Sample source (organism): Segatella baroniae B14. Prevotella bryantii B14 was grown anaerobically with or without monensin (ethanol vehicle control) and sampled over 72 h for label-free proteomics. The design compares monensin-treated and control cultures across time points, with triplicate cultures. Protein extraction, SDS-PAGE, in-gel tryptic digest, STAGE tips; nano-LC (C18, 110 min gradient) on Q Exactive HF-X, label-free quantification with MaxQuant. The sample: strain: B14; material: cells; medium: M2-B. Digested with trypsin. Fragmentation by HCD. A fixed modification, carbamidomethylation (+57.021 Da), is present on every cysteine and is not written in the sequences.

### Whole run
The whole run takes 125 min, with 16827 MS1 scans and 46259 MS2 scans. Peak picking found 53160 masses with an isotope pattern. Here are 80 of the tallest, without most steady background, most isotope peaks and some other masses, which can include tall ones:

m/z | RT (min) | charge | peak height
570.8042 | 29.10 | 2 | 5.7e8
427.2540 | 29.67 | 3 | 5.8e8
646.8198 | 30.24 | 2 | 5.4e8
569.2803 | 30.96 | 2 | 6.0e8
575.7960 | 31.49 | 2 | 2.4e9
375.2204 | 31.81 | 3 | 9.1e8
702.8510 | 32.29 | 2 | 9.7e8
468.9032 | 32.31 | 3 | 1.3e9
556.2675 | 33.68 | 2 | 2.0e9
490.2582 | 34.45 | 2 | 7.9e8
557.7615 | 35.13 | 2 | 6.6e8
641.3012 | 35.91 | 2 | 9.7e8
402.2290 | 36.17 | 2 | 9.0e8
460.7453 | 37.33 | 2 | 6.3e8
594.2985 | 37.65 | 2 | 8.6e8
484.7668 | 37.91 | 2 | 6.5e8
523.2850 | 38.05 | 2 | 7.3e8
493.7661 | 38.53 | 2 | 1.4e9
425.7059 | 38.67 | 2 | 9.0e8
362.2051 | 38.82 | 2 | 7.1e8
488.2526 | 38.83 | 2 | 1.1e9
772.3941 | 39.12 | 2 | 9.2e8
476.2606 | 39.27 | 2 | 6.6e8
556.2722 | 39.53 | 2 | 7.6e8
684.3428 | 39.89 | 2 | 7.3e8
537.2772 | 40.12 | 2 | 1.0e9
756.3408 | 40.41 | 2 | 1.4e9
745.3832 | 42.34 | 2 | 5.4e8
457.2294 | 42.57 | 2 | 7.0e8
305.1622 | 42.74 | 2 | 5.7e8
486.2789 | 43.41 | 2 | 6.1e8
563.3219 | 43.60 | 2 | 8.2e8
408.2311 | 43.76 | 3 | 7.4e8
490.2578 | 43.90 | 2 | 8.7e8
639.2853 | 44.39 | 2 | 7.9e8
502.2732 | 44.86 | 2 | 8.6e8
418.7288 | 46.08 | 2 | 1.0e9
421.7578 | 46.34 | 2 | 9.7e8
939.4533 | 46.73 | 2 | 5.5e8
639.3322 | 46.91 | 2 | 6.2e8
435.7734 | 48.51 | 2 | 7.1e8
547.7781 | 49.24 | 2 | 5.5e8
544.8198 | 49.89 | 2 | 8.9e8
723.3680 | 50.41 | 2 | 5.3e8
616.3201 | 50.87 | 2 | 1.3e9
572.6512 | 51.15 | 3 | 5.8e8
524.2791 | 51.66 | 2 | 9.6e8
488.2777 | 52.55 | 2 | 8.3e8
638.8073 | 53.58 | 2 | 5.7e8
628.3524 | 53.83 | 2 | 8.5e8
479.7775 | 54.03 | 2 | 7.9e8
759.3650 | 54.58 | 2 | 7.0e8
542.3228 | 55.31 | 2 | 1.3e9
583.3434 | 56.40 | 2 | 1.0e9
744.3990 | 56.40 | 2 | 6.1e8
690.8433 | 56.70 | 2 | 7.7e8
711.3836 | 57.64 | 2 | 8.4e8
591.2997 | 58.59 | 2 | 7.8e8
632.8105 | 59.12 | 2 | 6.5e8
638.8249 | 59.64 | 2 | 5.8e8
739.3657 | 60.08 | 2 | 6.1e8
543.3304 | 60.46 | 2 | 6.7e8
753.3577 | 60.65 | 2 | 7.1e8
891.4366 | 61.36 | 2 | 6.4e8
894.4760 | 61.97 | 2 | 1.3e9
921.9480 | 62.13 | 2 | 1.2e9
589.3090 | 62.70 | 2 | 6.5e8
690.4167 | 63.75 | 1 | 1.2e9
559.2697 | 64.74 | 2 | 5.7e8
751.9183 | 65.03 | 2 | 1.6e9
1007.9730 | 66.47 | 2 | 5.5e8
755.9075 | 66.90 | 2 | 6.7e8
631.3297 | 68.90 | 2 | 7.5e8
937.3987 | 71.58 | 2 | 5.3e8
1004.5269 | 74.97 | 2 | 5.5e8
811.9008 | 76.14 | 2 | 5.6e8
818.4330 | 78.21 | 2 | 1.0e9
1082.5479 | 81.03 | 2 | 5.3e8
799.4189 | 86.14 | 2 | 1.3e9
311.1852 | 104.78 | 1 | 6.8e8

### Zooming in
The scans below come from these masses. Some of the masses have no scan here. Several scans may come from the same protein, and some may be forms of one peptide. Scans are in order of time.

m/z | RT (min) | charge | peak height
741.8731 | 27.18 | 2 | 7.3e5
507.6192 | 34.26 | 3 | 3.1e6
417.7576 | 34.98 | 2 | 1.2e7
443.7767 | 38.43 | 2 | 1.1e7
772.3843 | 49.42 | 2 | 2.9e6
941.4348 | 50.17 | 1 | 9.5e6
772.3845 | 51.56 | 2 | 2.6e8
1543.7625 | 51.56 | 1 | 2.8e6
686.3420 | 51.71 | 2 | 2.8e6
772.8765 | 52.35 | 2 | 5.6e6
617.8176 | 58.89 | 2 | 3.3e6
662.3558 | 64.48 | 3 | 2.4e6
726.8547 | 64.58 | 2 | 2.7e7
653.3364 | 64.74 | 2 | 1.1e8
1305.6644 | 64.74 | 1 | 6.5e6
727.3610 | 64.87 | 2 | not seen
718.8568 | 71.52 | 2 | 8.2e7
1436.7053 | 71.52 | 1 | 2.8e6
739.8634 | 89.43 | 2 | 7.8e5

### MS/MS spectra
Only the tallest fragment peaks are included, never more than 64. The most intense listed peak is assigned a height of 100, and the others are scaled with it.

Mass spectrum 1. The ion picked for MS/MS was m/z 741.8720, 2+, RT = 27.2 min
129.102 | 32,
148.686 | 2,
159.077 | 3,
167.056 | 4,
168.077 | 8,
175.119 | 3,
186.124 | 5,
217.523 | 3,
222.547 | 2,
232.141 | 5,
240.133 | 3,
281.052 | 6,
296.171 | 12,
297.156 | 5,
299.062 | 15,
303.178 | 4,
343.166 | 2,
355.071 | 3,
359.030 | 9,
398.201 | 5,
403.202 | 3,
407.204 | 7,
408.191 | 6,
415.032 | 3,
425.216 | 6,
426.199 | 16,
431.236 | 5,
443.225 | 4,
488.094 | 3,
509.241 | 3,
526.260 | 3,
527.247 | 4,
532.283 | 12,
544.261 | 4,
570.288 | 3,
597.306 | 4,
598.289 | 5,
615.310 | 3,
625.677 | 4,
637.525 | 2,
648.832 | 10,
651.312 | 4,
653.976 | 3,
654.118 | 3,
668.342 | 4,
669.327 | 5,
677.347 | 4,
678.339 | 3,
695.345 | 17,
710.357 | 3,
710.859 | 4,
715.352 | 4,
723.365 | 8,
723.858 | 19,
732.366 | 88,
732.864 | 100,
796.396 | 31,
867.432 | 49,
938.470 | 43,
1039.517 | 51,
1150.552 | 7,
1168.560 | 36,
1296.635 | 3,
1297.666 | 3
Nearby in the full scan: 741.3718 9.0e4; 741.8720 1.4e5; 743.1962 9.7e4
Putative peptide: QGKETAATYTQAGR at M+1
Match probability: 99%
Peak identities:
  168.077 b_2-H2O
  175.119 y_1
  186.124 internal-GK
  232.141 y_2
  296.171 b_3-H2O
  297.156 b_3-NH3
  303.178 y_3
  425.216 b_4-H2O
  426.199 b_4-NH3
  431.236 y_4
  443.225 b_4
  526.260 b_10²⁺
  527.247 b_5-NH3
  532.283 y_5
  598.289 b_6-NH3
  615.310 b_6
  648.832 y_12²⁺
  668.342 b_7-H2O
  669.327 b_7-NH3
  677.347 y_13²⁺
  695.345 y_6
  732.366 parent-H2O²⁺
  732.864 parent-NH3²⁺
  796.396 y_7
  867.432 y_8
  938.470 y_9
  1039.517 y_10
  1150.552 y_11-H2O
  1168.560 y_11

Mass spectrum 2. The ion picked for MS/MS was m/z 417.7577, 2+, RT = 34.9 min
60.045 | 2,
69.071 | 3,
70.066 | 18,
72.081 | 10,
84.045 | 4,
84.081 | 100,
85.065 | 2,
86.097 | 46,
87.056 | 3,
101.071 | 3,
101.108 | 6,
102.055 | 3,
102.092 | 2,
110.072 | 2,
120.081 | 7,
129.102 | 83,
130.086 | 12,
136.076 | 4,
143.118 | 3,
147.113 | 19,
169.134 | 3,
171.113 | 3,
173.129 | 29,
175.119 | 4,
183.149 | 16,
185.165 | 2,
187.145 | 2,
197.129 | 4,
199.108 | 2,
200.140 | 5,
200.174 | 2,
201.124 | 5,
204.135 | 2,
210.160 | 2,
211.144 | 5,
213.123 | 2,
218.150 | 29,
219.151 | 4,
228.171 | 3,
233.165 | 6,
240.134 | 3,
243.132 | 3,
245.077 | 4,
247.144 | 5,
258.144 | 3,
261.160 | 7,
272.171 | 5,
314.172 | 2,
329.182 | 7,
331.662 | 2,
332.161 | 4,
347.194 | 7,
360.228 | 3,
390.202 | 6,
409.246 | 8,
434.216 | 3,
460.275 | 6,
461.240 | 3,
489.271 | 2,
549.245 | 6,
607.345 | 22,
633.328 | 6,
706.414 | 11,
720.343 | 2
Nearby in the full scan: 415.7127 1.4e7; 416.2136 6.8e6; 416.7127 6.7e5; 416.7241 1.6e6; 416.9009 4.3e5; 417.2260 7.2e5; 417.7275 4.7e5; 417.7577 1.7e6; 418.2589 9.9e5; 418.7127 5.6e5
Putative peptide: KVFLEAK
Match probability: 99%
Peak identities:
  72.081 immonium V
  84.045 immonium E-H2O
  84.081 immonium K-NH3
  86.097 immonium L/I
  101.108 a_1
  102.055 immonium E
  120.081 immonium F
  129.102 y_1-H2O
  130.086 y_1-NH3
  147.113 y_1
  200.140 y_2-H2O
  200.174 a_2
  201.124 y_2-NH3
  210.160 b_2-H2O
  211.144 b_2-NH3
  218.150 y_2
  219.151 y_2+i
  228.171 b_2
  314.172 internal-LEA
  329.182 y_3-H2O
  347.194 y_3
  360.228 internal-VFL
  390.202 internal-FLE
  409.246 parent-NH3²⁺
  460.275 y_4
  461.240 internal-FLEA
  489.271 internal-VFLE
  607.345 y_5
  706.414 y_6

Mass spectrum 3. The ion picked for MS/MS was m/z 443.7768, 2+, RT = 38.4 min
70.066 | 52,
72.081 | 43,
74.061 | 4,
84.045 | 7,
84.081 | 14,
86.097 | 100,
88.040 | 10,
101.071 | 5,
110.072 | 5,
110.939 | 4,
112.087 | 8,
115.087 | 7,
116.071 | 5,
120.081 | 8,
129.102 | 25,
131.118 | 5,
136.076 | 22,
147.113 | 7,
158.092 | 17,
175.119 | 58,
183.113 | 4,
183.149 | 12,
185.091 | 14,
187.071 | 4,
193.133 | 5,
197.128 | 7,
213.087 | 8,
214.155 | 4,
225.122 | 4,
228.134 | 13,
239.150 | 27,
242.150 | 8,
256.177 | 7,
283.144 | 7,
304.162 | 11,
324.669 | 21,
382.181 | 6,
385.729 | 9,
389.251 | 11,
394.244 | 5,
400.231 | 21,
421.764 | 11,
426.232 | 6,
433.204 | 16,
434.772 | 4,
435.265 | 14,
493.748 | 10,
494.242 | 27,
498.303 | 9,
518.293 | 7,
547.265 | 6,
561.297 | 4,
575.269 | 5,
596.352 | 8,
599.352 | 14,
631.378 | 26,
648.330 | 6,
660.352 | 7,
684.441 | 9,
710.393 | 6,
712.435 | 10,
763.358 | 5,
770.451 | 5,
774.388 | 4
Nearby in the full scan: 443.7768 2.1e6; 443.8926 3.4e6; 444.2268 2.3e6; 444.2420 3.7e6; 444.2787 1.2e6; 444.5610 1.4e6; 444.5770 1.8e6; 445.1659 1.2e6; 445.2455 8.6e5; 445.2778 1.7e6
Putative peptide: VRLETLR
Match probability: 99%
Peak identities:
  72.081 immonium V
  74.061 immonium T
  84.045 immonium E-H2O
  86.097 immonium L/I
  112.087 immonium R-NH3
  158.092 y_1-NH3
  175.119 y_1
  239.150 b_2-NH3
  256.177 b_2
  385.729 y_6-NH3²⁺
  389.251 y_3
  394.244 y_6²⁺
  434.772 parent-H2O²⁺
  435.265 parent-NH3²⁺
  498.303 b_4
  518.293 y_4
  599.352 b_5
  631.378 y_5
  684.441 a_6
  712.435 b_6
  770.451 y_6-NH3
Further peaks fit a co-eluting peptide: DPIQLDSKEER [z=3] - b_2 213.087, y_2 304.162, y_3 433.204, y_4 561.297, y_5 648.330, y_6 763.358

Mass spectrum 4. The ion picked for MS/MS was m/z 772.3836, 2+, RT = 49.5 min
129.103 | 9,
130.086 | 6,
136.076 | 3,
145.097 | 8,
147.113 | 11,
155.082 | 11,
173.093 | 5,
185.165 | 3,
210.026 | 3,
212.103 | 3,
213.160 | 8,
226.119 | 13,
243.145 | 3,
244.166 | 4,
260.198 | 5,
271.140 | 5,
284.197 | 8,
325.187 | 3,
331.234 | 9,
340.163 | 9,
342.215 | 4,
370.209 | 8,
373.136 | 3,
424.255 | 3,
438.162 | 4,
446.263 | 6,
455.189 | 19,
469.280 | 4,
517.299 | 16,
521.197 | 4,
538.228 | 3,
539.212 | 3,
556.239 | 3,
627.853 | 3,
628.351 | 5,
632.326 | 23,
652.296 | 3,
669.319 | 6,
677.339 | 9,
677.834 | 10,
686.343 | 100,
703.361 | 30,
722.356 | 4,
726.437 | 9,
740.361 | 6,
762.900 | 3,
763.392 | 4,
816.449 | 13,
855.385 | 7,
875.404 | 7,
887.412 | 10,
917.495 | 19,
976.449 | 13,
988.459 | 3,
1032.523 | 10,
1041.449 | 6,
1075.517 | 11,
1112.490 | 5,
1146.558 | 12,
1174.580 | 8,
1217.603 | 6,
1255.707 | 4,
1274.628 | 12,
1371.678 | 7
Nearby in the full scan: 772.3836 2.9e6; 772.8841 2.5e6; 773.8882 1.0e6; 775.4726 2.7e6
Putative peptide: TAPGANDTLADADALK
Match probability: 99%
Peak identities:
  129.103 y_1-H2O
  130.086 y_1-NH3
  145.097 a_2
  147.113 y_1
  155.082 b_2-H2O
  173.093 b_2
  226.119 internal-APG
  260.198 y_2
  331.234 y_3
  340.163 internal-PGAN
  373.136 internal-ADAD
  446.263 y_4
  455.189 internal-PGAND
  517.299 y_5
  556.239 internal-PGANDT
  632.326 y_6
  677.339 y_14-H2O²⁺
  677.834 y_14-NH3²⁺
  686.343 y_14²⁺
  703.361 y_7
  816.449 y_8
  917.495 y_9
  1032.523 y_10
  1146.558 y_11
  1217.603 y_12
  1274.628 y_13
  1371.678 y_14

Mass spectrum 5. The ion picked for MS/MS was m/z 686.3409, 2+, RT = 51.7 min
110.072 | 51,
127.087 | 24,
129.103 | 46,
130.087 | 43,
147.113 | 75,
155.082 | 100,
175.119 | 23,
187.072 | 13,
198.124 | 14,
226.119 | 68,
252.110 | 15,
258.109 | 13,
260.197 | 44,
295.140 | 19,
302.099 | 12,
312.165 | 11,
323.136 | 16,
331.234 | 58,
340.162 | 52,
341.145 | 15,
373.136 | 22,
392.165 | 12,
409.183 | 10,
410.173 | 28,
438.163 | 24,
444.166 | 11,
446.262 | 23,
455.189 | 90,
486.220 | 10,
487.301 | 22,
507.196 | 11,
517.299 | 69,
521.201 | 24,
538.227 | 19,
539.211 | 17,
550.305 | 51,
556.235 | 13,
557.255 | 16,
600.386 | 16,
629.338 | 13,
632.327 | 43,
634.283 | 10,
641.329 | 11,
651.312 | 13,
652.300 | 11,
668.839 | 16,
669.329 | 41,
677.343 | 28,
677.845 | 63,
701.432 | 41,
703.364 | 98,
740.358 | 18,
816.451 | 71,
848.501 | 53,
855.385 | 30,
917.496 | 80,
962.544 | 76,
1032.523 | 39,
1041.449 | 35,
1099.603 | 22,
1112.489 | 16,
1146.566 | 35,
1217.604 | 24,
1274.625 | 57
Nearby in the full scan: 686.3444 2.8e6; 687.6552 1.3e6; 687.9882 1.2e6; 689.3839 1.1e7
Compared with scan 4, this peptide measures about 172.09 Da lighter. Recurring here: scan 4's y_6, y_7, y_8, y_9, y_10, y_11, y_12 and y_13.
Putative peptide: PGANDTLADADALK
Match probability: 99%
Peak identities:
  127.087 a_2
  129.103 y_1-H2O
  130.087 y_1-NH3
  147.113 y_1
  155.082 b_2
  187.072 internal-AD
  198.124 a_3
  226.119 b_3
  258.109 internal-ADA
  260.197 y_2
  302.099 internal-DAD
  312.165 a_4
  323.136 b_4-NH3
  331.234 y_3
  340.162 b_4
  373.136 internal-ADAD
  438.163 b_5-NH3
  446.262 y_4
  455.189 b_5
  517.299 y_5
  538.227 b_6-H2O
  539.211 b_6-NH3
  556.235 b_6
  632.327 y_6
  651.312 b_7-H2O
  652.300 b_7-NH3
  677.343 parent-H2O²⁺
  703.364 y_7
  740.358 b_8
  816.451 y_8
  855.385 b_9
  917.496 y_9
  1032.523 y_10
  1041.449 b_11
  1112.489 b_12
  1146.566 y_11
  1217.604 y_12
  1274.625 y_13

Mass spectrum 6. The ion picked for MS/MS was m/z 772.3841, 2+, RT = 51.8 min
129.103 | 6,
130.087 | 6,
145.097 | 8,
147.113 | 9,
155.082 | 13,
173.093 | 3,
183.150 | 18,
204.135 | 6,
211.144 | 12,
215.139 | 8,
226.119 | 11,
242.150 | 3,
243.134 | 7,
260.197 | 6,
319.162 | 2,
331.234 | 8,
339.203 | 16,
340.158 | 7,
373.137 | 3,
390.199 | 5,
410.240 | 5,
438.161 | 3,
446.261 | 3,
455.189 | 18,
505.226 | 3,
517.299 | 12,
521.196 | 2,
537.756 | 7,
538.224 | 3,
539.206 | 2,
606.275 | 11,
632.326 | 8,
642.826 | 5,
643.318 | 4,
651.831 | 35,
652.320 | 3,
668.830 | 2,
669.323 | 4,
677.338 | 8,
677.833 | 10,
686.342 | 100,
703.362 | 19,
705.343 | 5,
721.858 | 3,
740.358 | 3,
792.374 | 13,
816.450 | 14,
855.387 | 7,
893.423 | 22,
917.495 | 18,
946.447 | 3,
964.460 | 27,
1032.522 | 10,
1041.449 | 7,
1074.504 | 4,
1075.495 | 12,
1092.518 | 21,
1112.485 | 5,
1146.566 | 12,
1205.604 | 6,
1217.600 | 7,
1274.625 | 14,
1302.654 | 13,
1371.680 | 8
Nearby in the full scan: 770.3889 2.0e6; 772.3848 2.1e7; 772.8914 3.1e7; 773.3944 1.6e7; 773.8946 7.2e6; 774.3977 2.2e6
The same precursor as scan 4, but 2 min later. Recurring here: scan 4's y_8, y_9, y_10, y_11, y_12, y_13, y_14 and y_14²⁺.
Putative peptide: TAPGANDTLADADALK
Match probability: 99%
Peak identities:
  129.103 y_1-H2O
  130.087 y_1-NH3
  145.097 a_2
  147.113 y_1
  155.082 b_2-H2O
  173.093 b_2
  215.139 internal-TL
  226.119 internal-APG
  242.150 a_3
  260.197 y_2
  331.234 y_3
  373.137 internal-ADAD
  446.261 y_4
  455.189 internal-PGAND
  517.299 y_5
  632.326 y_6
  677.338 y_14-H2O²⁺
  677.833 y_14-NH3²⁺
  686.342 y_14²⁺
  703.362 y_7
  721.858 y_15²⁺
  816.450 y_8
  917.495 y_9
  1032.522 y_10
  1146.566 y_11
  1217.600 y_12
  1274.625 y_13
  1371.680 y_14

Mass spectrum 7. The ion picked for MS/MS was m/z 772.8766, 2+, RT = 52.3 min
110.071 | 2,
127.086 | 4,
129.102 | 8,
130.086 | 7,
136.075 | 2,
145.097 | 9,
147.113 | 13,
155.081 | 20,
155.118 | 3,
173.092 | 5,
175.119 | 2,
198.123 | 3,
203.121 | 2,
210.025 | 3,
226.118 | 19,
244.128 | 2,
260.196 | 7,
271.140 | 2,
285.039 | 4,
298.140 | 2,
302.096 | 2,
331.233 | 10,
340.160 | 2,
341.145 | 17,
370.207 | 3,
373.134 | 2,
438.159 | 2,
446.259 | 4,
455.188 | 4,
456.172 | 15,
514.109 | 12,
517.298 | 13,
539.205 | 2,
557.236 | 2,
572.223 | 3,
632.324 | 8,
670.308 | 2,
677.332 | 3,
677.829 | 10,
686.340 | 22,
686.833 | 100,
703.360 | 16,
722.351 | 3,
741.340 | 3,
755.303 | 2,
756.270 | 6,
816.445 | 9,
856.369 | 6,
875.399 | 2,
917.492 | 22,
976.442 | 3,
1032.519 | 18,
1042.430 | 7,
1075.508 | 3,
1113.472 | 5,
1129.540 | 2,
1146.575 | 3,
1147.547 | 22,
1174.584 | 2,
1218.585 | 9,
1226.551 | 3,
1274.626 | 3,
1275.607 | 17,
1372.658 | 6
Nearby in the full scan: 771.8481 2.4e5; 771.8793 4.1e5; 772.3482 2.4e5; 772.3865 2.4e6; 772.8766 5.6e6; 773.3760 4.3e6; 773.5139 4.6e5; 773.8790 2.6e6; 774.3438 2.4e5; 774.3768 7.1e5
Relative to scan 6, this peptide measures about 0.99 Da heavier. Recurring here: that scan's y_3, y_4, y_5, y_6, y_7, y_8, y_9 and y_10. Shifted by that mass, divided by the ion's charge: that scan's y_11 to 1147.547, y_12 to 1218.585, y_13 to 1275.607, y_14 to 1372.658, y_14²⁺ to 686.833.
Putative peptide: TAPGAN[Deamidated]DTLADADALK
Match probability: 99%
Peak identities:
  129.102 y_1-H2O
  130.086 y_1-NH3
  145.097 a_2
  147.113 y_1
  155.081 b_2-H2O
  173.092 b_2
  226.118 internal-APG
  260.196 y_2
  302.096 internal-AN[Deamidated]D
  331.233 y_3
  341.145 internal-PGAN[Deamidated]
  373.134 internal-ADAD
  446.259 y_4
  456.172 internal-PGAN[Deamidated]D
  517.298 y_5
  632.324 y_6
  677.829 y_14-H2O²⁺
  686.340 y_7-NH3
  686.833 y_14²⁺
  703.360 y_7
  722.351 y_15²⁺
  816.445 y_8
  917.492 y_9
  1032.519 y_10
  1129.540 y_11-H2O
  1147.547 y_11
  1218.585 y_12
  1275.607 y_13
  1372.658 y_14

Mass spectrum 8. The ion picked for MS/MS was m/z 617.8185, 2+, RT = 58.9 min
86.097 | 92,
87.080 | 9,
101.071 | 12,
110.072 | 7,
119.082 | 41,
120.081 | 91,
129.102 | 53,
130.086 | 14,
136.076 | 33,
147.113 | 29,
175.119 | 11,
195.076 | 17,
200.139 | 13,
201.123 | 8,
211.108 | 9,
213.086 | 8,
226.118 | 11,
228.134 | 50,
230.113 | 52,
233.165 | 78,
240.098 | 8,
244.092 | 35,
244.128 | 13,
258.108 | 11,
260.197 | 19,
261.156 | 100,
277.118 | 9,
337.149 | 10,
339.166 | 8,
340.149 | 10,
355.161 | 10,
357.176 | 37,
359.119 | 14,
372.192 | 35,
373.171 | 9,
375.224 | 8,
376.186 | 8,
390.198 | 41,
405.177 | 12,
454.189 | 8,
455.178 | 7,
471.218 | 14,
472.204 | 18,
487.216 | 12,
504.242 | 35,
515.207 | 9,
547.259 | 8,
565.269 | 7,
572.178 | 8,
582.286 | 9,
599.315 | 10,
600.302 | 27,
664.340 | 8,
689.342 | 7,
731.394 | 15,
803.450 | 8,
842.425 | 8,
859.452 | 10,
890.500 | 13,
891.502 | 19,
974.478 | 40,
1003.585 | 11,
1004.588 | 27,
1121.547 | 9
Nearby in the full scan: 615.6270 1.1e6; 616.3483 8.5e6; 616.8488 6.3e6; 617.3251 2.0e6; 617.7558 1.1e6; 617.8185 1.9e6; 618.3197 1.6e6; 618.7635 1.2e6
Putative peptide: LFDQINEDIK
Match probability: 99%
Peak identities:
  86.097 immonium L/I
  101.071 immonium Q
  120.081 immonium F
  129.102 y_1-H2O
  130.086 y_1-NH3
  147.113 y_1
  200.139 internal-IN-CO
  228.134 internal-IN
  233.165 a_2
  244.092 internal-DQ
  260.197 y_2
  261.156 b_2
  357.176 internal-DQI
  359.119 internal-NED
  375.224 y_3
  376.186 b_3
  471.218 internal-DQIN
  472.204 internal-INED
  487.216 b_4-NH3
  504.242 b_4
  599.315 b_5-H2O
  600.302 b_5-NH3
  731.394 y_6
  842.425 y_7-NH3
  859.452 y_7
  974.478 y_8
  1121.547 y_9

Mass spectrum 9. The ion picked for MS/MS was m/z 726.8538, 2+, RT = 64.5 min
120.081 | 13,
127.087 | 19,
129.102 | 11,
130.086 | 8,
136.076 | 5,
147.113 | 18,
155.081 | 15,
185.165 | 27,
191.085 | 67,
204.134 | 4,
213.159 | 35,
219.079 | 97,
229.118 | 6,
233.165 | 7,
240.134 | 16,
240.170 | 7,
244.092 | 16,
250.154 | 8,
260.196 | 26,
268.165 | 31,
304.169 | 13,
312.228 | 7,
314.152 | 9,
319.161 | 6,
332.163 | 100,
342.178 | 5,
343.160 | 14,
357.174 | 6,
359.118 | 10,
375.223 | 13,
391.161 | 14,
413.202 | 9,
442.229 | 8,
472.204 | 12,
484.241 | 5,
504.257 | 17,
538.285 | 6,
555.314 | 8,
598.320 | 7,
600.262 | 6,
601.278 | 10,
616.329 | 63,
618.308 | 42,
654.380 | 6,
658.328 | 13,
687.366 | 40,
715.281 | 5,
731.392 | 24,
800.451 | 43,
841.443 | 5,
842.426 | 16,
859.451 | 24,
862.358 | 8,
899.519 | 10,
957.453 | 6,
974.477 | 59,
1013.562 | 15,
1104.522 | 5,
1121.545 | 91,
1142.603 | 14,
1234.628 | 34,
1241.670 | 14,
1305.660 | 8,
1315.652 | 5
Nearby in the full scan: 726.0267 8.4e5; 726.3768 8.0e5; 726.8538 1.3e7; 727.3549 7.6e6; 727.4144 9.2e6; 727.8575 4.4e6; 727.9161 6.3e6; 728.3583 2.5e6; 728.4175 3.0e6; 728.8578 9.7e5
Against scan 8, this peptide measures about 218.07 Da heavier. Shared peaks include scan 8's y_1, y_2, y_3, y_6, y_7, y_8 and y_9.
Putative peptide: M[Oxidation]ALFDQINEDIK
Match probability: 99%
Peak identities:
  120.081 immonium F
  129.102 y_1-H2O
  130.086 y_1-NH3
  147.113 y_1
  155.081 b_2-CH4SO
  191.085 a_2
  219.079 b_2
  229.118 internal-DI
  244.092 internal-DQ
  260.196 y_2
  268.165 b_3-CH4SO
  304.169 a_3
  314.152 b_3-H2O
  332.163 b_3
  357.174 internal-DQI
  359.118 internal-NED
  375.223 y_3
  391.161 internal-FDQ
  472.204 internal-INED
  601.278 y_5-NH3
  618.308 y_5
  731.392 y_6
  841.443 y_7-H2O
  842.426 y_7-NH3
  859.451 y_7
  957.453 y_8-NH3
  974.477 y_8
  1104.522 y_9-NH3
  1121.545 y_9
  1234.628 y_10
  1305.660 y_11
Further peaks fit a co-eluting peptide: IVVENVIAPSLDGK [z=2] - y_2 204.134, b_2 213.159, b_3 312.228, y_3 319.161, b_5 555.314, y_6 616.329, b_6 654.380, y_7 687.366, y_8 800.451, y_9 899.519, y_10 1013.562, y_11 1142.603, y_12 1241.670

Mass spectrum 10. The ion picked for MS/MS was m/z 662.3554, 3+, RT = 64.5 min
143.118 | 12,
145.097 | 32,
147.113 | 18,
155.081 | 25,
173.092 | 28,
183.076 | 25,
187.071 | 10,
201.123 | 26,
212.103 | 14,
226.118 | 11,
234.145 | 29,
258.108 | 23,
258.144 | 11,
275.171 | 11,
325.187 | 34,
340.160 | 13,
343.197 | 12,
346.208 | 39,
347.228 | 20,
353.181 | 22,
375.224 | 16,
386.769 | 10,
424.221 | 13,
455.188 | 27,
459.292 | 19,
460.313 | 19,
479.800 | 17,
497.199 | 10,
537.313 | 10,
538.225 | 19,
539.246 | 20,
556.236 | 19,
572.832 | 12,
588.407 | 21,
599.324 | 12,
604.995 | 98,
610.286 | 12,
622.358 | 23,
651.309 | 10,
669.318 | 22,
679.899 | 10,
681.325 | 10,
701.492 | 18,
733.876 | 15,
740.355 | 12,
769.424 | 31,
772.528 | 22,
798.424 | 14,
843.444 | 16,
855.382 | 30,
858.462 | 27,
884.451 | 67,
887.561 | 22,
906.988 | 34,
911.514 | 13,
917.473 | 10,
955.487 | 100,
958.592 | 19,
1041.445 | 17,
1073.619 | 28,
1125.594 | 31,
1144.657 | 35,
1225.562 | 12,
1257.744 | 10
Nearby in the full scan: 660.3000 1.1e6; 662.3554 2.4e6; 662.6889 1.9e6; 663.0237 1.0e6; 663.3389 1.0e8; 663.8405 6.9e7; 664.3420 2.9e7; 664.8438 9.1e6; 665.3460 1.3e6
Against scan 6, this peptide measures about 441.29 Da heavier. Shared peaks include that scan's b_2 and y_1. Shifted by that mass: scan 6's y_2 to 701.492 (y_6 here), y_3 to 772.528 (y_7 here), y_4 to 887.561 (y_8 here), y_5 to 958.592 (y_9 here), y_6 to 1073.619 (y_10 here).
Putative peptide: TAPGANDTLADADALKIISK
Match probability: 99%
Peak identities:
  145.097 a_2
  147.113 y_1
  155.081 b_2-H2O
  173.092 b_2
  226.118 internal-APG
  234.145 y_2
  340.160 internal-PGAN
  347.228 y_3
  386.769 y_7²⁺
  455.188 internal-PGAND
  460.313 y_4
  479.800 y_9²⁺
  537.313 y_10²⁺
  556.236 internal-PGANDT
  572.832 y_11²⁺
  588.407 y_5
  604.995 y_18³⁺
  679.899 y_13²⁺
  701.492 y_6
  772.528 y_7
  858.462 y_17²⁺
  887.561 y_8
  906.988 y_18²⁺
  958.592 y_9
  1073.619 y_10
  1144.657 y_11
  1257.744 y_12
Further peaks fit a co-eluting peptide: EAGLADFYIAQK [z=2] - b_3 258.108, y_2 275.171, y_3 346.208, y_4 459.292, y_5 622.358, y_6 769.424, y_7 884.451, y_8 955.487, y_10 1125.594

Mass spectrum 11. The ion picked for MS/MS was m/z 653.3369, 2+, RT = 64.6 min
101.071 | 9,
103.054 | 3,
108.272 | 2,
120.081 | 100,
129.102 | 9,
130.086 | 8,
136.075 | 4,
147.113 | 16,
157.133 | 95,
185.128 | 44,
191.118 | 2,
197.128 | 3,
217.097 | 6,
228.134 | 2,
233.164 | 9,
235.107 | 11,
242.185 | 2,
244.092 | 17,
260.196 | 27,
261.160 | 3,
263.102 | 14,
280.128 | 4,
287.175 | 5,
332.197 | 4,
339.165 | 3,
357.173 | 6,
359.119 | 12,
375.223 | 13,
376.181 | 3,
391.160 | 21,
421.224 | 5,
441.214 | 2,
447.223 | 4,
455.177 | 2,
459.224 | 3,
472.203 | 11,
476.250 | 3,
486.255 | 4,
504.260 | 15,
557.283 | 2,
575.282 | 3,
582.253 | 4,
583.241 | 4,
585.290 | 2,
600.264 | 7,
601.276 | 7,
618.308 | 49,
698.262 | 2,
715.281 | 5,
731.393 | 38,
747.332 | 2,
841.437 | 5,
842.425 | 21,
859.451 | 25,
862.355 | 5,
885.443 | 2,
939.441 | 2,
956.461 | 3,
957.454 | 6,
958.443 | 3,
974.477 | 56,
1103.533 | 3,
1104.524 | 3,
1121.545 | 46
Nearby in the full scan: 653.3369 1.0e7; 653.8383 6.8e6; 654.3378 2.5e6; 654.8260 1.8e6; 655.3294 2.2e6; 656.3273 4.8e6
Compared with scan 8, this peptide measures about 71.04 Da heavier. Recurring here: that scan's y_1, y_2, y_3, y_6, y_7, y_8 and y_9. Shifted by that mass: scan 8's b_2 to 332.197 (b_3 here), b_3 to 447.223 (b_4 here), b_4 to 575.282 (b_5 here).
Putative peptide: ALFDQINEDIK
Match probability: 99%
Peak identities:
  101.071 immonium Q
  120.081 immonium F
  129.102 y_1-H2O
  130.086 y_1-NH3
  147.113 y_1
  157.133 a_2
  185.128 b_2
  228.134 internal-IN
  233.164 internal-LF-CO
  235.107 internal-FD-CO
  242.185 y_2-H2O
  244.092 internal-DQ
  260.196 y_2
  261.160 internal-LF
  263.102 internal-FD
  332.197 b_3
  357.173 internal-DQI
  359.119 internal-NED
  375.223 y_3
  391.160 internal-FDQ
  421.224 y_7-H2O²⁺
  447.223 b_4
  472.203 internal-INED
  486.255 y_4-H2O
  575.282 b_5
  601.276 y_5-NH3
  618.308 y_5
  731.393 y_6
  841.437 y_7-H2O
  842.425 y_7-NH3
  859.451 y_7
  956.461 y_8-H2O
  957.454 y_8-NH3
  974.477 y_8
  1103.533 y_9-H2O
  1104.524 y_9-NH3
  1121.545 y_9

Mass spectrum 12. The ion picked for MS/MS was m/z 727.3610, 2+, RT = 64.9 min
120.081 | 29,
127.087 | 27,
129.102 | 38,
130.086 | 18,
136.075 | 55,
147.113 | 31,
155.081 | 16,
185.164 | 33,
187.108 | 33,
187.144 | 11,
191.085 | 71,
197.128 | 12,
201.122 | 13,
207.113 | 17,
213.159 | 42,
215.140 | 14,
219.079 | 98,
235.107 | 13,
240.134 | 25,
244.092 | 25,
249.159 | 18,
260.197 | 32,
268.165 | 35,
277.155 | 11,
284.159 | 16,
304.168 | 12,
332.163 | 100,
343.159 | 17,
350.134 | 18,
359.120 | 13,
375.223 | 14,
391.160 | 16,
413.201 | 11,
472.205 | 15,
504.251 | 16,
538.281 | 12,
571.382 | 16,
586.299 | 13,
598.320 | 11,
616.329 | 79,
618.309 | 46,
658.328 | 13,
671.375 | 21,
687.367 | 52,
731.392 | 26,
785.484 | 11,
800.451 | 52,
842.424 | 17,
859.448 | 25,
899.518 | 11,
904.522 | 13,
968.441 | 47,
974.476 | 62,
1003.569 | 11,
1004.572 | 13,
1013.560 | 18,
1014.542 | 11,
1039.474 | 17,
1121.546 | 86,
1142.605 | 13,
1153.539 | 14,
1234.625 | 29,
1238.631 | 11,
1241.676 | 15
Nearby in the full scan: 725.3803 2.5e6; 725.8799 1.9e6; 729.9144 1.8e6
Putative peptide: M[Oxidation]ALFDQINEDIK at M+1
Match probability: 99%
Peak identities:
  120.081 immonium F
  129.102 y_1-H2O
  130.086 y_1-NH3
  147.113 y_1
  155.081 b_2-CH4SO
  191.085 a_2
  219.079 b_2
  244.092 internal-DQ
  260.197 y_2
  268.165 b_3-CH4SO
  304.168 a_3
  332.163 b_3
  359.120 internal-NED
  375.223 y_3
  391.160 internal-FDQ
  472.205 internal-INED
  618.309 y_5
  731.392 y_6
  842.424 y_7-NH3
  859.448 y_7
  974.476 y_8
  1121.546 y_9
  1234.625 y_10

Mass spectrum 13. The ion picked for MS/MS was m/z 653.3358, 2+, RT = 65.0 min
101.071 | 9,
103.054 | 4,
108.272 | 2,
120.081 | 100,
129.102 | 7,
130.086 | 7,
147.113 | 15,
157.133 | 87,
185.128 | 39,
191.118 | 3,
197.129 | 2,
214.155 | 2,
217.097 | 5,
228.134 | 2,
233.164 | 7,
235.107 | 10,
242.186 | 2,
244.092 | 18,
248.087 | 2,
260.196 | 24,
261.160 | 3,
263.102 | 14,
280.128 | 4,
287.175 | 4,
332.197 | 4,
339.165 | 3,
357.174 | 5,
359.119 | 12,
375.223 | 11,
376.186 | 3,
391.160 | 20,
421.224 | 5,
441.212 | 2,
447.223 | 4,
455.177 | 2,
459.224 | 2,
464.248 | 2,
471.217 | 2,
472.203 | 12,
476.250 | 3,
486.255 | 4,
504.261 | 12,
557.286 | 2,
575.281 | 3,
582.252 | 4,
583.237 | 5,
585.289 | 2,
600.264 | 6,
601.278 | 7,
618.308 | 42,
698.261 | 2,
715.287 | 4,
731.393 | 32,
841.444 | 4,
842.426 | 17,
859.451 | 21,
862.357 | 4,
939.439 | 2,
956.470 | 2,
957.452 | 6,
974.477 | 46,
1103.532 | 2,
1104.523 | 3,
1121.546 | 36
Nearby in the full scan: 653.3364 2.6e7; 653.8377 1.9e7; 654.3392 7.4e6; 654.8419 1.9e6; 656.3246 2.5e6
The same precursor as scan 11 and at about the same time. Recurring here: that scan's y_1, y_2, y_3, y_5, y_6, y_7, y_8 and y_9.
Putative peptide: ALFDQINEDIK
Match probability: 99%
Peak identities:
  101.071 immonium Q
  120.081 immonium F
  129.102 y_1-H2O
  130.086 y_1-NH3
  147.113 y_1
  157.133 a_2
  185.128 b_2
  228.134 internal-IN
  233.164 internal-LF-CO
  235.107 internal-FD-CO
  242.186 y_2-H2O
  244.092 internal-DQ
  260.196 y_2
  261.160 internal-LF
  263.102 internal-FD
  332.197 b_3
  357.174 internal-DQI
  359.119 internal-NED
  375.223 y_3
  376.186 internal-LFD
  391.160 internal-FDQ
  421.224 y_7-H2O²⁺
  447.223 b_4
  471.217 internal-DQIN
  472.203 internal-INED
  486.255 y_4-H2O
  504.261 y_4
  575.281 b_5
  601.278 y_5-NH3
  618.308 y_5
  731.393 y_6
  841.444 y_7-H2O
  842.426 y_7-NH3
  859.451 y_7
  956.470 y_8-H2O
  957.452 y_8-NH3
  974.477 y_8
  1103.532 y_9-H2O
  1104.523 y_9-NH3
  1121.546 y_9

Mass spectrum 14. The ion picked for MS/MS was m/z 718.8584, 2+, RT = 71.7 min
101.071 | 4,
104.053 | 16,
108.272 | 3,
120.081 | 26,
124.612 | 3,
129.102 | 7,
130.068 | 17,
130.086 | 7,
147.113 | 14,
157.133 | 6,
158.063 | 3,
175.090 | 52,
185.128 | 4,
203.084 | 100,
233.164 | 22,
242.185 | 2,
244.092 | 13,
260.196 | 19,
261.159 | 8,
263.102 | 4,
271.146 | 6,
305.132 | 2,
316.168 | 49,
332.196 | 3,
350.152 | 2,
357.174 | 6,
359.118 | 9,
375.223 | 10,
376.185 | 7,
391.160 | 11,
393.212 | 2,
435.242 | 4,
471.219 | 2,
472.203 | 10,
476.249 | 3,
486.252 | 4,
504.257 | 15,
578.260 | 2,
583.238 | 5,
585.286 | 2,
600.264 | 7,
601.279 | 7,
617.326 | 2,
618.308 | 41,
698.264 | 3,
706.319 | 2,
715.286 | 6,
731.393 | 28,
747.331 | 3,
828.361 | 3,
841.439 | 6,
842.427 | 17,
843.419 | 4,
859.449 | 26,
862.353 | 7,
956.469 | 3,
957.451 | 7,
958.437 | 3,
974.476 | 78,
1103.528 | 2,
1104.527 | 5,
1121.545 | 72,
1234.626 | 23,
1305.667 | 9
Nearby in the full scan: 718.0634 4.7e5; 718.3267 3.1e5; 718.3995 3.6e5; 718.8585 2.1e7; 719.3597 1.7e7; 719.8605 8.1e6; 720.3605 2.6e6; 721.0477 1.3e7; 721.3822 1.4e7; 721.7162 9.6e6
Relative to scan 9, the neutral mass is about 15.99 Da lighter. Shared peaks include that scan's y_3, y_5, y_6, y_7, y_8, y_9, y_10 and y_11. Moved by the same mass: that scan's b_2 to 203.084, b_3 to 316.168.
Putative peptide: MALFDQINEDIK
Match probability: 99%
Peak identities:
  101.071 immonium Q
  104.053 immonium M
  120.081 immonium F
  129.102 y_1-H2O
  130.086 y_1-NH3
  147.113 y_1
  157.133 internal-AL-CO
  175.090 a_2
  185.128 internal-AL
  203.084 b_2
  233.164 internal-LF-CO
  242.185 y_2-H2O
  244.092 internal-DQ
  260.196 y_2
  261.159 internal-LF
  263.102 internal-FD
  316.168 b_3
  332.196 internal-ALF
  357.174 internal-DQI
  359.118 internal-NED
  375.223 y_3
  376.185 internal-LFD
  391.160 internal-FDQ
  471.219 internal-DQIN
  472.203 internal-INED
  486.252 y_4-H2O
  578.260 b_5
  601.279 y_5-NH3
  618.308 y_5
  706.319 b_6
  731.393 y_6
  841.439 y_7-H2O
  842.427 y_7-NH3
  859.449 y_7
  956.469 y_8-H2O
  957.451 y_8-NH3
  974.476 y_8
  1103.528 y_9-H2O
  1104.527 y_9-NH3
  1121.545 y_9
  1234.626 y_10
  1305.667 y_11

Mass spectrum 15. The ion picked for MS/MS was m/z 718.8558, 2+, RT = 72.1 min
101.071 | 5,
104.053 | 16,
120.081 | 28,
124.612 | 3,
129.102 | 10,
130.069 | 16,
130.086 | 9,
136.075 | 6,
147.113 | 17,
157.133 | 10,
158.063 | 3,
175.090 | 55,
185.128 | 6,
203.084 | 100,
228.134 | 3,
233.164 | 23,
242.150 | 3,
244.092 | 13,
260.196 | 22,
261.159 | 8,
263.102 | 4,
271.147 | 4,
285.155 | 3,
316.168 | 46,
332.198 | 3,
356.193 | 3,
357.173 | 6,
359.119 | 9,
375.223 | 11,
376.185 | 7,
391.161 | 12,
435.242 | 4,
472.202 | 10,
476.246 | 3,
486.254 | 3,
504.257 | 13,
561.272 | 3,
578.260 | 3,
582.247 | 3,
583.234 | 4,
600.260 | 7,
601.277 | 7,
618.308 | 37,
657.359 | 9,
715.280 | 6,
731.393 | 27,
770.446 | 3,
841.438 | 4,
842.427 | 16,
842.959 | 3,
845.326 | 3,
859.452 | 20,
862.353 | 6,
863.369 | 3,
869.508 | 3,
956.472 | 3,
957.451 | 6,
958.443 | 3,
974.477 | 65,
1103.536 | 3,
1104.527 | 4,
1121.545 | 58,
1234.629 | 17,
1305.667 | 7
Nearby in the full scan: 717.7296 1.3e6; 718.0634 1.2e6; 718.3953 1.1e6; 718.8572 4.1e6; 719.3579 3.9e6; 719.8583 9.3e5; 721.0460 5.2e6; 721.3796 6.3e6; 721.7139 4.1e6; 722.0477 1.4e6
The same precursor as scan 14 and at about the same time. The peaks in common include scan 14's y_3, y_5, y_6, y_7, y_8, y_9, y_10 and y_11.
Putative peptide: MALFDQINEDIK
Match probability: 99%
Peak identities:
  101.071 immonium Q
  104.053 immonium M
  120.081 immonium F
  129.102 y_1-H2O
  130.086 y_1-NH3
  147.113 y_1
  157.133 internal-AL-CO
  175.090 a_2
  185.128 internal-AL
  203.084 b_2
  228.134 internal-IN
  233.164 internal-LF-CO
  242.150 internal-QI
  244.092 internal-DQ
  260.196 y_2
  261.159 internal-LF
  263.102 internal-FD
  316.168 b_3
  332.198 internal-ALF
  356.193 internal-QIN
  359.119 internal-NED
  375.223 y_3
  376.185 internal-LFD
  391.161 internal-FDQ
  472.202 internal-INED
  486.254 y_4-H2O
  561.272 y_9²⁺
  578.260 b_5
  601.277 y_5-NH3
  618.308 y_5
  731.393 y_6
  841.438 y_7-H2O
  842.427 y_7-NH3
  859.452 y_7
  956.472 y_8-H2O
  957.451 y_8-NH3
  974.477 y_8
  1103.536 y_9-H2O
  1104.527 y_9-NH3
  1121.545 y_9
  1234.629 y_10
  1305.667 y_11

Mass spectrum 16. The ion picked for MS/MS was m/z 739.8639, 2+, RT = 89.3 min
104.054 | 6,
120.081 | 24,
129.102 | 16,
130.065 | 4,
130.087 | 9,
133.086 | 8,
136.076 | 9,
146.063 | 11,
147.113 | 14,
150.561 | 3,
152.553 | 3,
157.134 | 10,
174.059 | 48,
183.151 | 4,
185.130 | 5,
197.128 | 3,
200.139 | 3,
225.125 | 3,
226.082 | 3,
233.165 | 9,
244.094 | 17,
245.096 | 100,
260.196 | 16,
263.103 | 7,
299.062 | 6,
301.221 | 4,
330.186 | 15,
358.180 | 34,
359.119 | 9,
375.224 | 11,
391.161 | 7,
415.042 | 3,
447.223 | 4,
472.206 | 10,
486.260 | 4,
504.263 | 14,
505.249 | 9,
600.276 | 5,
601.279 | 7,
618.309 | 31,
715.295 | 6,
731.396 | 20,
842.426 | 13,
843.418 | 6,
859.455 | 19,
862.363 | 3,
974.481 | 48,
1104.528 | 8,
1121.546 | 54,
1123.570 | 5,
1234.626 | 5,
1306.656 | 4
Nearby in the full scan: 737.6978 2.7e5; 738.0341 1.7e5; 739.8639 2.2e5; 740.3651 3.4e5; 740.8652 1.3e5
Relative to scan 14, the neutral mass is about 42.01 Da heavier. Shared peaks include scan 14's y_2, y_3, y_5, y_6, y_7, y_8, y_9 and y_10. Shifted by that mass: that scan's b_2 to 245.096, b_3 to 358.180.
Putative peptide: [Acetyl]-MALFDQINEDIK
Match probability: 99%
Peak identities:
  104.054 immonium M
  120.081 immonium F
  129.102 y_1-H2O
  130.087 y_1-NH3
  146.063 a_1
  147.113 y_1
  157.134 internal-AL-CO
  174.059 b_1
  185.130 internal-AL
  244.094 internal-DQ
  245.096 b_2
  260.196 y_2
  263.103 internal-FD
  330.186 a_3
  358.180 b_3
  359.119 internal-NED
  375.224 y_3
  391.161 internal-FDQ
  447.223 internal-ALFD
  472.206 internal-INED
  486.260 y_4-H2O
  504.263 y_4
  505.249 b_4
  601.279 y_5-NH3
  618.309 y_5
  731.396 y_6
  842.426 y_7-NH3
  859.455 y_7
  974.481 y_8
  1104.528 y_9-NH3
  1121.546 y_9
  1234.626 y_10

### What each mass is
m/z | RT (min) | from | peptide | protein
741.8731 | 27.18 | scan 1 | QGKETAATYTQAGR at M+1 | YqeY family protein (D8DZ35)
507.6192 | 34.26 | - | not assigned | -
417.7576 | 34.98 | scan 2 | KVFLEAK | YqeY family protein (D8DZ35)
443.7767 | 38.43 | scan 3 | VRLETLR | YqeY family protein (D8DZ35)
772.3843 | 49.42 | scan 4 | TAPGANDTLADADALK | YqeY family protein (D8DZ35)
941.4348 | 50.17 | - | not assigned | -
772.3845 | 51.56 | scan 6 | TAPGANDTLADADALK | YqeY family protein (D8DZ35)
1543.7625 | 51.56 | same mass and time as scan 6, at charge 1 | TAPGANDTLADADALK | YqeY family protein (D8DZ35)
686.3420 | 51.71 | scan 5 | PGANDTLADADALK | YqeY family protein (D8DZ35)
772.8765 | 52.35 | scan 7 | TAPGAN[Deamidated]DTLADADALK | YqeY family protein (D8DZ35)
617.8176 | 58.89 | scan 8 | LFDQINEDIK | YqeY family protein (D8DZ35)
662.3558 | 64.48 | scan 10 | TAPGANDTLADADALKIISK | YqeY family protein (D8DZ35)
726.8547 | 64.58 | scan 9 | M[Oxidation]ALFDQINEDIK | YqeY family protein (D8DZ35)
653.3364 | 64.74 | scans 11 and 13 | ALFDQINEDIK | YqeY family protein (D8DZ35)
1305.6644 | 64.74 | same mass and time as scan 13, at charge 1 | ALFDQINEDIK | YqeY family protein (D8DZ35)
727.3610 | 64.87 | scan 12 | M[Oxidation]ALFDQINEDIK at M+1 | YqeY family protein (D8DZ35)
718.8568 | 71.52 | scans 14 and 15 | MALFDQINEDIK | YqeY family protein (D8DZ35)
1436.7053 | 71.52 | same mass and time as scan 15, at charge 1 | MALFDQINEDIK | YqeY family protein (D8DZ35)
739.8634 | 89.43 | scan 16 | [Acetyl]-MALFDQINEDIK | YqeY family protein (D8DZ35)

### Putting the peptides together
- Scans 1, 2, 3, 4, 5, 6, 7, 8, 9, 10, 11, 12, 13, 14, 15 and 16: 9 peptides of YqeY family protein (PBR_2748, D8DZ35, Segatella baroniae). These scans cover residues 1-12, 21-27, 31-57 and 61-74 of its 149 residues.